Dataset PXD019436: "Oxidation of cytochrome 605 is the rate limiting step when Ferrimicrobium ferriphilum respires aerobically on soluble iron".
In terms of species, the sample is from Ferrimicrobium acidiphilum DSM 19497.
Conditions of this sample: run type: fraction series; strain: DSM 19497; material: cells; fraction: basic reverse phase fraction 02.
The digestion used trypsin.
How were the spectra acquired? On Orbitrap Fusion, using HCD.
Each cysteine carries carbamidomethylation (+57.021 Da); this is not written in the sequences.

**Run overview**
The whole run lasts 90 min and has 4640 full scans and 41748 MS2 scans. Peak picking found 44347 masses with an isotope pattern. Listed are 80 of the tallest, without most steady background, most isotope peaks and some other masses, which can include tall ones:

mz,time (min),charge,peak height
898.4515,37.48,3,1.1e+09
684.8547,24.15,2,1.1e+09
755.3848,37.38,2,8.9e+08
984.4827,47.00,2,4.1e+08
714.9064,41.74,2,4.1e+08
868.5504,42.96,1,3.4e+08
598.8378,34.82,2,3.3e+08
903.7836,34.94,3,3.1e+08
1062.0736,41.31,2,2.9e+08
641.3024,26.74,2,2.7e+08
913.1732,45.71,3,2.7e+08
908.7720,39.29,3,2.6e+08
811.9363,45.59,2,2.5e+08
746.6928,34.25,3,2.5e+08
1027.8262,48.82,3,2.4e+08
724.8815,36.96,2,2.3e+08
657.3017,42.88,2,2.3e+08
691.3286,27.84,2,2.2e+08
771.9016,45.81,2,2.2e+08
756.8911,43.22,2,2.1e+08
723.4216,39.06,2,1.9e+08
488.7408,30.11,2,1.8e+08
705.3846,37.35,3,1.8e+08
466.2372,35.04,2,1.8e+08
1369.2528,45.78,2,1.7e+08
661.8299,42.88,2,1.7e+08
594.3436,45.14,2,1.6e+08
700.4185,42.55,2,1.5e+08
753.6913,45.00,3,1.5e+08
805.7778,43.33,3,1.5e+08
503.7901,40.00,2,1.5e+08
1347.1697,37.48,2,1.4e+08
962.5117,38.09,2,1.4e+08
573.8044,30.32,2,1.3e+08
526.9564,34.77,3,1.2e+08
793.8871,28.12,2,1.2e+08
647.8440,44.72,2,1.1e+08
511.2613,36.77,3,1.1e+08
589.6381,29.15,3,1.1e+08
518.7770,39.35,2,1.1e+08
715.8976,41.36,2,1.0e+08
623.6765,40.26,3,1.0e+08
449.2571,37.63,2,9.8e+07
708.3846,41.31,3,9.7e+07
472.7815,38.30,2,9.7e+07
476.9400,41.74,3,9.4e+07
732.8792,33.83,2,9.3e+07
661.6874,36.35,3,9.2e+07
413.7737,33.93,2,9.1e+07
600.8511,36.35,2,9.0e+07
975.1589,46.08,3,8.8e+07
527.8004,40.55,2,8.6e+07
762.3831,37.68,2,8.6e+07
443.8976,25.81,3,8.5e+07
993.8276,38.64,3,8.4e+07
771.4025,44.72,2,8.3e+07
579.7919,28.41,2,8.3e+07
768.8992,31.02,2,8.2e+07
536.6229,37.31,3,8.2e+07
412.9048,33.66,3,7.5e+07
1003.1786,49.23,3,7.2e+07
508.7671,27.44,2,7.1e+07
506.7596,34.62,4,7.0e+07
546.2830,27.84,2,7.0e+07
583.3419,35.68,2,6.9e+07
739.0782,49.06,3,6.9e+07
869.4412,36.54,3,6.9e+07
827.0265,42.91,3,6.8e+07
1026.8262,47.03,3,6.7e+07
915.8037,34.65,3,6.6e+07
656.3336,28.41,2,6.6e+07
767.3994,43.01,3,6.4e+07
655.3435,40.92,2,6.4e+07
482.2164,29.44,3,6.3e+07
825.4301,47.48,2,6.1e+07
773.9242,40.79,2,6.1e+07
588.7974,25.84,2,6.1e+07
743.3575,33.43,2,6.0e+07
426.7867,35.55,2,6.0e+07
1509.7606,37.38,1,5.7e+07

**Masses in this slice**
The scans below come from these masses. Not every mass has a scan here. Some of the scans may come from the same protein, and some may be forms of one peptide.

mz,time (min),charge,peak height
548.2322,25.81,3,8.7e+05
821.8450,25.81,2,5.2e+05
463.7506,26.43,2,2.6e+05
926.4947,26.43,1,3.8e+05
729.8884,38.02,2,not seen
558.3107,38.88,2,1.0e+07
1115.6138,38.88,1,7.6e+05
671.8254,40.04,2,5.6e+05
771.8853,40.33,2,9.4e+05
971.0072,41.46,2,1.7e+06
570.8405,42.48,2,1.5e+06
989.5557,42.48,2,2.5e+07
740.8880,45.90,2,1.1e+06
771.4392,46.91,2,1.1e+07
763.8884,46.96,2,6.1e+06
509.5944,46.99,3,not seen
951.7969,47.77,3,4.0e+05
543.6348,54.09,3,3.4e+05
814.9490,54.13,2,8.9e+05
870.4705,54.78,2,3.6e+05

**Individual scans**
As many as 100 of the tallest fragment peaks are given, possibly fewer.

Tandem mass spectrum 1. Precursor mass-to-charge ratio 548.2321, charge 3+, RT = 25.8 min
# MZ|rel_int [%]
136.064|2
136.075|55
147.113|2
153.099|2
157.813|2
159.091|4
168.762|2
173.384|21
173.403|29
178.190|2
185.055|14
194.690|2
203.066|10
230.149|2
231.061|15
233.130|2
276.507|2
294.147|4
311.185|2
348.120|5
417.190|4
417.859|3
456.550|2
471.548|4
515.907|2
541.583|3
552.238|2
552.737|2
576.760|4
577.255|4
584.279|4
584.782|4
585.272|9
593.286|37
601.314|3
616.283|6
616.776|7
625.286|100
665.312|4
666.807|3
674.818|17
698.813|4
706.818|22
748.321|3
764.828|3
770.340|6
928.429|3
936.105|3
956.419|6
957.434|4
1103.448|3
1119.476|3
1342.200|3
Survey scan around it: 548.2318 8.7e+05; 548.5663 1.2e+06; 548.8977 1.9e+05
Peak labels: 147.113 = y1 +K | 294.147 = y2 +M[Oxidation] | 665.312 = y5 +ANW | 576.760 = y9^2+ | 625.286 = y10^2+ +P | 417.190 = y10^3+ | 706.818 = y11^2+ +Y | 471.548 = y11^3+ | 231.061 = b2 +DD | 748.321 = b6 | 230.149 = y2-CH4SO | 601.314 = y5-CH4SO | 593.286 = y10-CH4SO^2+ | 616.283 = y10-H2O^2+ | 616.776 = y10-NH3^2+ | 674.818 = y11-CH4SO^2+ | 203.066 = a2 | 136.075 = Y immonium | 159.091 = W immonium
Proposed sequence: DDYPTRDDANWM[Oxidation]K
Match probability: 99%
From: Succinate dehydrogenase flavoprotein subunit (sdhA, A0A0D8FVX5)

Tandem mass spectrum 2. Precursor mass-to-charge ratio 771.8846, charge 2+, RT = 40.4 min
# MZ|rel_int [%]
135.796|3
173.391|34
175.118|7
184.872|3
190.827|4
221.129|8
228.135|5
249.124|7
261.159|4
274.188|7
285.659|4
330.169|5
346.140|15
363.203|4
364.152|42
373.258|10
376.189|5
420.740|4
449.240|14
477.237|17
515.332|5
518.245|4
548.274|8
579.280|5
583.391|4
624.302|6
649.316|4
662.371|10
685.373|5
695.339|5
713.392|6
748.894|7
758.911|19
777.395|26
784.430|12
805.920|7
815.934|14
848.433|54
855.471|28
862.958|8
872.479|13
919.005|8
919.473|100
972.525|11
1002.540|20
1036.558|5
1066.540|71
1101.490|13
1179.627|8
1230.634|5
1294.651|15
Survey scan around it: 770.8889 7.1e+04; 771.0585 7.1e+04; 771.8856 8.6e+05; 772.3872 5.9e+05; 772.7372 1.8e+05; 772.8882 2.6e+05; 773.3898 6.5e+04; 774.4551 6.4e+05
Peak labels: 175.118 = y1 +R | 274.188 = y2 +V | 373.258 = y3 +V | 515.332 = y5 +AA | 662.371 = y6 +M[Oxidation] | 777.395 = y7 +D | 848.433 = y8 +A | 919.473 = y9 +A | 1066.540 = y10 +F | 1179.627 = y11 +L | 1294.651 = y12 +D | 249.124 = b2 +FT | 364.152 = b3 +D | 477.237 = b4 +L | 624.302 = b5 +F | 695.339 = b6 +A | 713.392 = y7-CH4SO | 784.430 = y8-CH4SO | 855.471 = y9-CH4SO | 1002.540 = y10-CH4SO | 346.140 = b3-H2O | 221.129 = a2 | 449.240 = a4 | 261.159 = internal LF | 330.169 = internal TDL | 376.189 = internal DLF
Proposed sequence: FTDLFAADM[Oxidation]AAVVR
Match probability: 99%
From: Adenylosuccinate synthetase (purA, A0A0D8FY96)

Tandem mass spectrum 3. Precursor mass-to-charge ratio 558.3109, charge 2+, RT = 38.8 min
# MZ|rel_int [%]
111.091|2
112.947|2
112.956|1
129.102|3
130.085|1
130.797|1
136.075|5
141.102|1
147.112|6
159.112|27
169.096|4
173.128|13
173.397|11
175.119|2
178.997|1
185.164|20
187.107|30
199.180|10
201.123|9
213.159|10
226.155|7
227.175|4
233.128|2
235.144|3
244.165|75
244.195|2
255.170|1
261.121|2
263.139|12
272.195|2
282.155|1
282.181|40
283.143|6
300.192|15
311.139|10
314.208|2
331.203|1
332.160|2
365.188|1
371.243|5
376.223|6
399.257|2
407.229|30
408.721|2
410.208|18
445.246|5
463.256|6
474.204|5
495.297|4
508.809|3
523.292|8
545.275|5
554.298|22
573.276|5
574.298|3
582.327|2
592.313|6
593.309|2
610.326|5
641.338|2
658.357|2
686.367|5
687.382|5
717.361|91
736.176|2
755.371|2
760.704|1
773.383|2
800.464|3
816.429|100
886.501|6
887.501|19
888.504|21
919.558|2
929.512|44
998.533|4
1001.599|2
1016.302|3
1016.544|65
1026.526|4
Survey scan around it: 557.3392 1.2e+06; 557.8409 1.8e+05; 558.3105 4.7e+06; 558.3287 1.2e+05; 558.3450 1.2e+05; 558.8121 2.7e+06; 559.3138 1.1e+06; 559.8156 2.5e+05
Peak labels: 147.112 = y1 +K | 244.165 = y2 +P | 407.229 = y3 +Y | 554.298 = y4 +F | 717.361 = y5 +Y | 816.429 = y6 +V | 408.721 = y6^2+ | 929.512 = y7 +I | 1016.544 = y8 +S | 187.107 = b2 +VS | 300.192 = b3 +I | 399.257 = b4 +V | 129.102 = y1-H2O | 130.085 = y1-NH3 | 226.155 = y2-H2O | 998.533 = y8-H2O | 169.096 = b2-H2O | 282.181 = b3-H2O | 159.112 = a2 | 272.195 = a3 | 173.128 = internal SI-CO | 185.164 = internal IV-CO | 201.123 = internal SI | 213.159 = internal IV | 233.128 = internal YP-CO | 235.144 = internal VY-CO | 261.121 = internal YP | 263.139 = internal VY | 283.143 = internal YF-CO | 311.139 = internal YF | 376.223 = internal IVY | 410.208 = internal VYF | 463.256 = internal SIVY | 474.204 = internal YFY | 523.292 = internal IVYF | 136.075 = Y immonium
Proposed sequence: VSIVYFYPK
Match probability: 99%
From: thioredoxin-dependent peroxiredoxin (bcp2, A0A0D8FSH8)

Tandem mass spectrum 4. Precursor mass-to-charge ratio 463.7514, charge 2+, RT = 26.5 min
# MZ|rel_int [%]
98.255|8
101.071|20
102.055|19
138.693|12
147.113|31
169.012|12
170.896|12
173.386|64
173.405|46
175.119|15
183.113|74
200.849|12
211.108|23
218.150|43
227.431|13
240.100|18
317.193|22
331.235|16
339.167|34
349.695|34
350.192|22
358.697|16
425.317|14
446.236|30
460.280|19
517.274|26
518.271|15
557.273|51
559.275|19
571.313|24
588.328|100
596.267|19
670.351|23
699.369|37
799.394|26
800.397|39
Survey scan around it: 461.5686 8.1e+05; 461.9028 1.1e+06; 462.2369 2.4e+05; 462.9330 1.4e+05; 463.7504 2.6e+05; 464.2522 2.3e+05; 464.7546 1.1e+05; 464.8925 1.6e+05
Peak labels: 147.113 = y1 +K | 218.150 = y2 +A | 331.235 = y3 +L | 460.280 = y4 +E | 358.697 = y6^2+ +QQ | 211.108 = b2 +[Gln->pyro-Glu]-QV | 339.167 = b3 +Q | 596.267 = b5 +QE | 571.313 = y5-NH3 | 699.369 = y6-NH3 | 349.695 = y6-H2O^2+ | 350.192 = y6-NH3^2+ | 183.113 = a2 | 101.071 = Q immonium | 102.055 = E immonium
Proposed sequence: [Gln->pyro-Glu]-QVQQELAK
Match probability: 99%
From: 50S ribosomal protein L29 (FEAC_23590, A0A0D8FRI3)

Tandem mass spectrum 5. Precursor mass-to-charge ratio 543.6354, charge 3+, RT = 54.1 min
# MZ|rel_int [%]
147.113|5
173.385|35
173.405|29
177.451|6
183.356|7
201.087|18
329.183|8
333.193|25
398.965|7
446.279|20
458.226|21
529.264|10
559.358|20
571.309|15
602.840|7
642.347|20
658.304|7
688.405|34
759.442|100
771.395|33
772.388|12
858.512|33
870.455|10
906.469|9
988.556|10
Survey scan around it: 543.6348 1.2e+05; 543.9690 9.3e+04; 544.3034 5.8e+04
Peak labels: 147.113 = y1 +K | 333.193 = y2 +W | 446.279 = y3 +L | 559.358 = y4 +L | 688.405 = y5 +E | 759.442 = y6 +A | 858.512 = y7 +V | 458.226 = b5 | 571.309 = b6 +L | 642.347 = b7 +A | 771.395 = b8 +E | 870.455 = b9 +V | 201.087 = internal AE | 329.183 = internal SGLA
Proposed sequence: IAESGLAEVAELLWK
Match probability: 99%
From: HTH-type transcriptional repressor PhnF (phnF, A0A0D8FZ03)

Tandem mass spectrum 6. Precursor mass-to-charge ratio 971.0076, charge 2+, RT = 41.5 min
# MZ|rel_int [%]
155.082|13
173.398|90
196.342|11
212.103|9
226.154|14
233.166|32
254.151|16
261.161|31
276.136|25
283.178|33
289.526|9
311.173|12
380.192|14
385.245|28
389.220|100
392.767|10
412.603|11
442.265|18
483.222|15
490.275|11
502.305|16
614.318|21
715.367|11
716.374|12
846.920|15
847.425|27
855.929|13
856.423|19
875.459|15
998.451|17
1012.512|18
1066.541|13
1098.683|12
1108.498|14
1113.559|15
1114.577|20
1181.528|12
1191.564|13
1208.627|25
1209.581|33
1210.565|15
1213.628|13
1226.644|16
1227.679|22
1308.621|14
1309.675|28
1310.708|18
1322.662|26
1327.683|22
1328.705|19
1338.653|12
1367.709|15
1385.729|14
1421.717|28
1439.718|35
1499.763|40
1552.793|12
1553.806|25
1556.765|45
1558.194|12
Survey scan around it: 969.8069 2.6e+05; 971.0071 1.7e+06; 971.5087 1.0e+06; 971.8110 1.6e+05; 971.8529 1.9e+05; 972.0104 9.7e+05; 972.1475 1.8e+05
Peak labels: 385.245 = y4 | 442.265 = y5 +G | 614.318 = y7 +GD | 715.367 = y8 +T | 1066.541 = y11 +HTL | 1338.653 = y14 +SNA | 1439.718 = y15 +T | 1552.793 = y16 +I | 261.161 = b2 +IF | 389.220 = b3 +Q | 502.305 = b4 +I | 875.459 = b8 | 1012.512 = b9 +H | 1113.559 = b10 +T | 1226.644 = b11 +L | 1327.683 = b12 +T | 1499.763 = b14 +GD | 1556.765 = b15 +G | 855.929 = b17^2+ +PG | 1421.717 = y15-H2O | 1208.627 = b11-H2O | 1309.675 = b12-H2O | 1367.709 = b13-NH3 | 846.920 = b17-H2O^2+ | 847.425 = b17-NH3^2+ | 233.166 = a2 | 155.082 = internal GP | 212.103 = internal GPG | 254.151 = internal PGV | 276.136 = internal FQ | 311.173 = internal GPGV | 856.423 = b17^2+ 13C
Proposed sequence: IFQITSNAHTLTGDGPGVL
Match probability: 99%
From: Succinate dehydrogenase flavoprotein subunit (sdhA, A0A0D8FVX5)

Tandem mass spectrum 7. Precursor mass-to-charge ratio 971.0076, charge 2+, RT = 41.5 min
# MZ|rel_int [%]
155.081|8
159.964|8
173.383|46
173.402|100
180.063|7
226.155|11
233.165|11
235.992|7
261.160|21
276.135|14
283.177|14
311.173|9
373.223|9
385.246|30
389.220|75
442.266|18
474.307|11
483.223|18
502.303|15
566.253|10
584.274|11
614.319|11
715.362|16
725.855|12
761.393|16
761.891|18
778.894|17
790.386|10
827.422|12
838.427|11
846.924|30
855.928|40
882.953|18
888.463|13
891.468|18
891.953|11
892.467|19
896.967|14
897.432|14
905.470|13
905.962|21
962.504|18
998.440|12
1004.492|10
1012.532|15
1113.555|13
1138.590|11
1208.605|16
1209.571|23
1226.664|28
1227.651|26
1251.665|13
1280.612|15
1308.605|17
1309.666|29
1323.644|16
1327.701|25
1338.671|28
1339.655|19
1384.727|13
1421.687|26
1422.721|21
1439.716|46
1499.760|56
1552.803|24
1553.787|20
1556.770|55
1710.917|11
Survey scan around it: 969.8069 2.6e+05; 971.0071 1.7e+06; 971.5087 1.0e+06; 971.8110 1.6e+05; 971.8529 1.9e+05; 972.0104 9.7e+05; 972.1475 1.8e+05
The same precursor as scan 6 and at about the same time. Shared peaks include scan 6's b17^2+, y4, y5, y7, y8, y14, y15 and y16.
Peak labels: 385.246 = y4 | 442.266 = y5 +G | 614.319 = y7 +GD | 715.362 = y8 +T | 1338.671 = y14 | 1439.716 = y15 +T | 1552.803 = y16 +I | 261.160 = b2 +IF | 389.220 = b3 +Q | 502.303 = b4 +I | 1012.532 = b9 | 1113.555 = b10 +T | 1226.664 = b11 +L | 1327.701 = b12 +T | 1384.727 = b13 +G | 1499.760 = b14 +D | 1556.770 = b15 +G | 778.894 = b15^2+ | 827.422 = b16^2+ +P | 855.928 = b17^2+ +G | 905.470 = b18^2+ +V | 1421.687 = y15-H2O | 905.962 = y18-NH3^2+ | 846.924 = b17-H2O^2+ | 233.165 = a2 | 474.307 = a4 | 962.504 = p-NH3^2+ | 155.081 = internal GP | 276.135 = internal FQ | 311.173 = internal GPGV
Proposed sequence: IFQITSNAHTLTGDGPGVL
Match probability: 99%
From: Succinate dehydrogenase flavoprotein subunit (sdhA, A0A0D8FVX5)

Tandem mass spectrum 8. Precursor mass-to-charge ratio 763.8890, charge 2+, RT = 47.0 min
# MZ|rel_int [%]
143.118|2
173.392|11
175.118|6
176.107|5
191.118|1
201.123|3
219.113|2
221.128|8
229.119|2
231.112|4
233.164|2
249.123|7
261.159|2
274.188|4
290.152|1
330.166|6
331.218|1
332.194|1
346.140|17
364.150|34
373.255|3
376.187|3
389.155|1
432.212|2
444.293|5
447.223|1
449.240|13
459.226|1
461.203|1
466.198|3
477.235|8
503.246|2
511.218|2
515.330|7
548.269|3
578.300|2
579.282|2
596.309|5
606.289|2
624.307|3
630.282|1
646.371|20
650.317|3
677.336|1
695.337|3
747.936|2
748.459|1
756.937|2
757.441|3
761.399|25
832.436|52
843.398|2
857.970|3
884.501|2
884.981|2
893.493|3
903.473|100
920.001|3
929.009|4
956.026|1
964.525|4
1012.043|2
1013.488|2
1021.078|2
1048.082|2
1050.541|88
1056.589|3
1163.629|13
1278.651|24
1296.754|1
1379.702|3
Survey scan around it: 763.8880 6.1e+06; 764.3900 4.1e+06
Against scan 2, the neutral mass is about 15.99 Da lighter. Shared peaks include scan 2's b3, b4, b5, b6, y1, y2, y3 and y5. Moved by the same mass: scan 2's y6 to 646.371, y7 to 761.399, y8 to 832.436, y9 to 903.473, y10 to 1050.541.
Peak labels: 175.118 = y1 +R | 274.188 = y2 +V | 373.255 = y3 +V | 444.293 = y4 +A | 515.330 = y5 +A | 646.371 = y6 +M | 761.399 = y7 +D | 832.436 = y8 +A | 903.473 = y9 +A | 1050.541 = y10 +F | 1163.629 = y11 +L | 1278.651 = y12 +D | 1379.702 = y13 +T | 249.123 = b2 +FT | 364.150 = b3 +D | 477.235 = b4 +L | 624.307 = b5 +F | 695.337 = b6 +A | 231.112 = b2-H2O | 346.140 = b3-H2O | 459.226 = b4-H2O | 606.289 = b5-H2O | 677.336 = b6-H2O | 221.128 = a2 | 449.240 = a4 | 596.309 = a5 | 191.118 = internal FA-CO | 201.123 = internal DL-CO | 219.113 = internal FA | 229.119 = internal DL | 233.164 = internal LF-CO | 261.159 = internal LF | 290.152 = internal FAA | 330.166 = internal TDL | 332.194 = internal LFA | 376.187 = internal DLF | 447.223 = internal DLFA
Proposed sequence: FTDLFAADMAAVVR
Match probability: 99%
From: Adenylosuccinate synthetase (purA, A0A0D8FY96)

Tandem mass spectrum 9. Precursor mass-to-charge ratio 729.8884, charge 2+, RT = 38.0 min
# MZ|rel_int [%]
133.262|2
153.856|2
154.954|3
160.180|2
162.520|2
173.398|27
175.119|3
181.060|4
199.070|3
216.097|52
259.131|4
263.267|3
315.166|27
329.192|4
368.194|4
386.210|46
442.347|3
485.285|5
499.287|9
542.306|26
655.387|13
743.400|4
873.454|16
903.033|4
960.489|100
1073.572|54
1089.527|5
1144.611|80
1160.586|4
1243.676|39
Peak labels: 175.119 = y1 +R | 329.192 = y3 +PG | 485.285 = y5 +VG | 542.306 = y6 +G | 655.387 = y7 +L | 873.454 = y8 +W[Dioxidation] | 960.489 = y9 +S | 1144.611 = y11 +AI | 1243.676 = y12 +V | 216.097 = b2 +SQ | 315.166 = b3 +V | 499.287 = b5 +AI | 199.070 = b2-NH3 | 368.194 = b4-H2O
Proposed sequence: SQVAISW[Dioxidation]LGVGPGR
Match probability: 90%
From: Adenylosuccinate synthetase (purA, A0A0D8FY96)

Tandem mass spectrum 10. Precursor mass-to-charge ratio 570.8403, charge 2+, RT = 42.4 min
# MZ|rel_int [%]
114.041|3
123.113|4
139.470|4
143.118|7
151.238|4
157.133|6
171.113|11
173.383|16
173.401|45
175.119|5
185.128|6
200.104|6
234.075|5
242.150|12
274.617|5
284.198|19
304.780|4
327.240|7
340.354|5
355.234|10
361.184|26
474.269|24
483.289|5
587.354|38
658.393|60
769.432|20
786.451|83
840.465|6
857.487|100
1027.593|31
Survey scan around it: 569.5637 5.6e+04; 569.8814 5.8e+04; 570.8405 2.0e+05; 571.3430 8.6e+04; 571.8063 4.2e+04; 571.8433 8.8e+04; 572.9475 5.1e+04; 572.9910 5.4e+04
Peak labels: 175.119 = y1 +R | 361.184 = y3 +GE | 474.269 = y4 +L | 587.354 = y5 +L | 658.393 = y6 +A | 786.451 = y7 +Q | 857.487 = y8 +A | 1027.593 = y10 +GL | 171.113 = b2 +LG | 284.198 = b3 +L | 355.234 = b4 +A | 483.289 = b5 +Q | 769.432 = y7-NH3 | 840.465 = y8-NH3 | 143.118 = a2 | 327.240 = a4 | 157.133 = internal LA-CO | 185.128 = internal LA | 200.104 = internal AQ | 242.150 = internal GLA
Proposed sequence: LGLAQALLGER
Match probability: 99%
From: Putative ABC transporter ATP-binding protein YxlF (yxlF, A0A0D8FU11)

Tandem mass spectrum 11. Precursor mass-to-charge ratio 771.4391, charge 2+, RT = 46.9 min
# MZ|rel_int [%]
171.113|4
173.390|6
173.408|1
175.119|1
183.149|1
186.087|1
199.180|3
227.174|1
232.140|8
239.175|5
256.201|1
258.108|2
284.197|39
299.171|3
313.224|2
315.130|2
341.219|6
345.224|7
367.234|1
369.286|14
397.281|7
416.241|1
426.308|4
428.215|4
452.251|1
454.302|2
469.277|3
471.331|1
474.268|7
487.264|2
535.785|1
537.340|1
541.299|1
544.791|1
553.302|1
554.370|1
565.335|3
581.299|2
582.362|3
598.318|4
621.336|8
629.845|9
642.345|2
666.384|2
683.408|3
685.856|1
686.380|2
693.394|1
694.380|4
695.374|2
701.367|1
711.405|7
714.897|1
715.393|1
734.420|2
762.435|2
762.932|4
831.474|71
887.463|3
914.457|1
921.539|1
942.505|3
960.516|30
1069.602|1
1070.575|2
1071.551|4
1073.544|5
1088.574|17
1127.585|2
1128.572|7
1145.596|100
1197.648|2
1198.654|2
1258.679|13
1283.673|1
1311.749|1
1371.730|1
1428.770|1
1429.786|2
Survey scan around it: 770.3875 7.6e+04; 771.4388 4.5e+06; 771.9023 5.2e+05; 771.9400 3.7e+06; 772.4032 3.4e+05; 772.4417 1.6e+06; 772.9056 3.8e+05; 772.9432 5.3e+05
Peak labels: 175.119 = y1 +R | 232.140 = y2 +G | 345.224 = y3 +I | 474.268 = y4 +E | 621.336 = y5 +F | 734.420 = y6 +L | 831.474 = y7 +P | 416.241 = y7^2+ | 960.516 = y8 +E | 1088.574 = y9 +Q | 544.791 = y9^2+ | 1145.596 = y10 +G | 1258.679 = y11 +I | 629.845 = y11^2+ | 686.380 = y12^2+ +L | 714.897 = y13^2+ +G | 171.113 = b2 +LG | 284.197 = b3 +L | 397.281 = b4 +I | 454.302 = b5 +G | 582.362 = b6 +Q | 711.405 = b7 +E | 921.539 = b9 +PL | 1197.648 = b11 +FE | 942.505 = y8-H2O | 1071.551 = y9-NH3 | 535.785 = y9-H2O^2+ | 1127.585 = y10-H2O | 1128.572 = y10-NH3 | 565.335 = b6-NH3 | 693.394 = b7-H2O | 694.380 = b7-NH3 | 256.201 = a3 | 369.286 = a4 | 426.308 = a5 | 554.370 = a6 | 683.408 = a7 | 762.435 = p-H2O^2+ | 762.932 = p-NH3^2+ | 186.087 = internal GQ | 199.180 = internal LI-CO | 227.174 = internal LI | 258.108 = internal QE | 299.171 = internal IGQ | 315.130 = internal GQE | 341.219 = internal GLIG | 428.215 = internal IGQE | 715.393 = y13^2+ 13C | 1198.654 = b11 13C
Proposed sequence: LGLIGQEPLFEIGR
Match probability: 99%
From: mRNA interferase (mazF9, A0A0D8FWG6)

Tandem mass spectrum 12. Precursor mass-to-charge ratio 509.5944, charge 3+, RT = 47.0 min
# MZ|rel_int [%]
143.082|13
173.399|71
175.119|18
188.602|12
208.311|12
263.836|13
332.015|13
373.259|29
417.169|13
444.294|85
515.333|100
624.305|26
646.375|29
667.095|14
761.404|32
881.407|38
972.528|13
The same neutral mass as scan 8, at another charge and at about the same time. The peaks in common include that scan's b5, y1, y3, y4, y5, y6 and y7.
Peak labels: 175.119 = y1 +R | 373.259 = y3 +VV | 444.294 = y4 +A | 515.333 = y5 +A | 646.375 = y6 +M | 761.404 = y7 +D | 624.305 = b5 | 881.407 = b8 +AAD | 143.082 = internal AA
Proposed sequence: FTDLFAADMAAVVR
Match probability: 99%
From: Adenylosuccinate synthetase (purA, A0A0D8FY96)

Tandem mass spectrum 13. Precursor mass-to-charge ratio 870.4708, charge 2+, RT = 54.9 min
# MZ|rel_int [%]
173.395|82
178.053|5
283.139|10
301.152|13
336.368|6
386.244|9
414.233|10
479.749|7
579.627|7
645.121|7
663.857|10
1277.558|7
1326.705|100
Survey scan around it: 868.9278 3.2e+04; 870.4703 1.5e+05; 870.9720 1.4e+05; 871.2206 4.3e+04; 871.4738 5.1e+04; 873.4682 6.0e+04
Peak labels: 1326.705 = y12 | 663.857 = y12^2+ | 301.152 = b3 +TAQ | 414.233 = b4 +L | 283.139 = b3-H2O
Proposed sequence: TAQLVHFAQLLAIGEE
Match probability: 55%
From: Carboxymuconolactone decarboxylase family protein (FEAC_22210, A0A0D8FUU2), if the peptide is right

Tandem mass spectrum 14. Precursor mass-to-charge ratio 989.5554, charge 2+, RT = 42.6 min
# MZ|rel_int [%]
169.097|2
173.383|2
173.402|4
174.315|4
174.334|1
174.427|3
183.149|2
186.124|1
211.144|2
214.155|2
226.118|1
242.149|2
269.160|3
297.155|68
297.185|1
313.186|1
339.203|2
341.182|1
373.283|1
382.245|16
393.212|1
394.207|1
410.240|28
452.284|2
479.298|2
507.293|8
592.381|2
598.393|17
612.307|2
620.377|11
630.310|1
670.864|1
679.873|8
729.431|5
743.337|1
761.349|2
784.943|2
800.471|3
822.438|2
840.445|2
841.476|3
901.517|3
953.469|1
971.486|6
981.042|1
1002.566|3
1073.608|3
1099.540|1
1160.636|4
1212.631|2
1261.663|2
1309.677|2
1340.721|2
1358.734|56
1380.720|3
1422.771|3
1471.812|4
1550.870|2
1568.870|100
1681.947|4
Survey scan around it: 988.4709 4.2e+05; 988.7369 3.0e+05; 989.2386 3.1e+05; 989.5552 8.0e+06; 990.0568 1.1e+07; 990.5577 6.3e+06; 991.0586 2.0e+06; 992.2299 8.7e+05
Peak labels: none made
Proposed sequence: unassigned

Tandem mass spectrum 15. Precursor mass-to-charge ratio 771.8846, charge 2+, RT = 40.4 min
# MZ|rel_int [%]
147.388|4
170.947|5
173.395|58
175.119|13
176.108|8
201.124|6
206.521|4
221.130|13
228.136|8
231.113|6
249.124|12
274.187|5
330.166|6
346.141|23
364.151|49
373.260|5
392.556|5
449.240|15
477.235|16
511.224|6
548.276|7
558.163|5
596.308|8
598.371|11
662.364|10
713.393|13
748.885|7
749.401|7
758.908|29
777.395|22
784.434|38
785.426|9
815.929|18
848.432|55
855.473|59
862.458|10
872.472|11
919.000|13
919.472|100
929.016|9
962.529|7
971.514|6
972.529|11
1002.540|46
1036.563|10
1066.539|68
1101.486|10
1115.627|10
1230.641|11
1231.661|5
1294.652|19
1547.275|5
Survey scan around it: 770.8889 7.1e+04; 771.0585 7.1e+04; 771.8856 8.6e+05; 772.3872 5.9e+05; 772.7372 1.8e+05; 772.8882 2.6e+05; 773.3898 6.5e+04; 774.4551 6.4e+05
The same precursor as scan 2 and at about the same time. The peaks in common include scan 2's y2, y3, y6, y7, y8, y9, y10 and y12.
Peak labels: 175.119 = y1 +R | 274.187 = y2 +V | 373.260 = y3 +V | 662.364 = y6 +M[Oxidation]AA | 777.395 = y7 +D | 848.432 = y8 +A | 919.472 = y9 +A | 1066.539 = y10 +F | 1294.652 = y12 +DL | 249.124 = b2 +FT | 364.151 = b3 +D | 477.235 = b4 +L | 598.371 = y6-CH4SO | 713.393 = y7-CH4SO | 784.434 = y8-CH4SO | 855.473 = y9-CH4SO | 1002.540 = y10-CH4SO | 1115.627 = y11-CH4SO | 231.113 = b2-H2O | 346.141 = b3-H2O | 221.130 = a2 | 449.240 = a4 | 330.166 = internal TDL
Proposed sequence: FTDLFAADM[Oxidation]AAVVR
Match probability: 99%
From: Adenylosuccinate synthetase (purA, A0A0D8FY96)

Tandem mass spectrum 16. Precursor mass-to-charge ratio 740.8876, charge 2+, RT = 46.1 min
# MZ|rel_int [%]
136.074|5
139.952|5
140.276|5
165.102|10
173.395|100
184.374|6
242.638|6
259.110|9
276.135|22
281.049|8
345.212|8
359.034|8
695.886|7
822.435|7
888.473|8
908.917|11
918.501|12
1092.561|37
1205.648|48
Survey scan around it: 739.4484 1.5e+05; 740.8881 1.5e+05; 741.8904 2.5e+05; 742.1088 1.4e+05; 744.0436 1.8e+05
Peak labels: 345.212 = y3 +PTK | 888.473 = y8 | 1092.561 = y10 +GF | 1205.648 = y11 +L | 276.135 = b2 +FQ | 259.110 = b2-NH3
Proposed sequence: FQLGFDILSDPTK
Match probability: 90%
From: thioredoxin-dependent peroxiredoxin (bcp2, A0A0D8FSH8)

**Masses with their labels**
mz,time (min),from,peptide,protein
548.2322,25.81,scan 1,DDYPTRDDANWM[Oxidation]K,sdhA
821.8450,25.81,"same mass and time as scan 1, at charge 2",DDYPTRDDANWM[Oxidation]K,sdhA
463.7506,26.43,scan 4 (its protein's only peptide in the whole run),[Gln->pyro-Glu]-QVQQELAK,50S ribosomal protein L29 (A0A0D8FRI3) (rests on one peptide)
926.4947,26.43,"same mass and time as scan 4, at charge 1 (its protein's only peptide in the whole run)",[Gln->pyro-Glu]-QVQQELAK,50S ribosomal protein L29 (A0A0D8FRI3) (rests on one peptide)
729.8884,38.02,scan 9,SQVAISW[Dioxidation]LGVGPGR,purA
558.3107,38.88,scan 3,VSIVYFYPK,bcp2
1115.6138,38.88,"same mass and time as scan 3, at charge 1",VSIVYFYPK,bcp2
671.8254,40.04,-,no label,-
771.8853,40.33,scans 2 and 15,FTDLFAADM[Oxidation]AAVVR,purA
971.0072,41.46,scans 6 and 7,IFQITSNAHTLTGDGPGVL,sdhA
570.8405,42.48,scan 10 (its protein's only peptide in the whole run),LGLAQALLGER,yxlF (rests on one peptide)
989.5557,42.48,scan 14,no label,-
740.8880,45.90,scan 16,FQLGFDILSDPTK,bcp2
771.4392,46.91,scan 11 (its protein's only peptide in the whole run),LGLIGQEPLFEIGR,mazF9 (rests on one peptide)
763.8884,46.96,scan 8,FTDLFAADMAAVVR,purA
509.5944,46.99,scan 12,FTDLFAADMAAVVR,purA
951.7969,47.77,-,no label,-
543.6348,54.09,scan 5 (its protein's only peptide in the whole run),IAESGLAEVAELLWK,phnF (rests on one peptide)
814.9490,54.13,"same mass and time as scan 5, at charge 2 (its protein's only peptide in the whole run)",IAESGLAEVAELLWK,phnF (rests on one peptide)
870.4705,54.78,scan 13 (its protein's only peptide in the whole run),TAQLVHFAQLLAIGEE (uncertain),"Carboxymuconolactone decarboxylase family protein (A0A0D8FUU2), if the peptide is right (rests on one peptide)"

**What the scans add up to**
- Scans 1, 6 and 7: 2 peptides of Succinate dehydrogenase flavoprotein subunit (sdhA, A0A0D8FVX5). These scans cover residues 210-228 and 540-552 of its 583 residues.
- Scans 2, 8, 9, 12 and 15: 2 peptides of Adenylosuccinate synthetase (purA, A0A0D8FY96). These scans cover residues 19-32 and 405-418 of its 426 residues.
- Scans 3 and 16: 2 peptides of thioredoxin-dependent peroxiredoxin (bcp2, A0A0D8FSH8). These scans cover residues 35-43 and 88-100 of its 162 residues.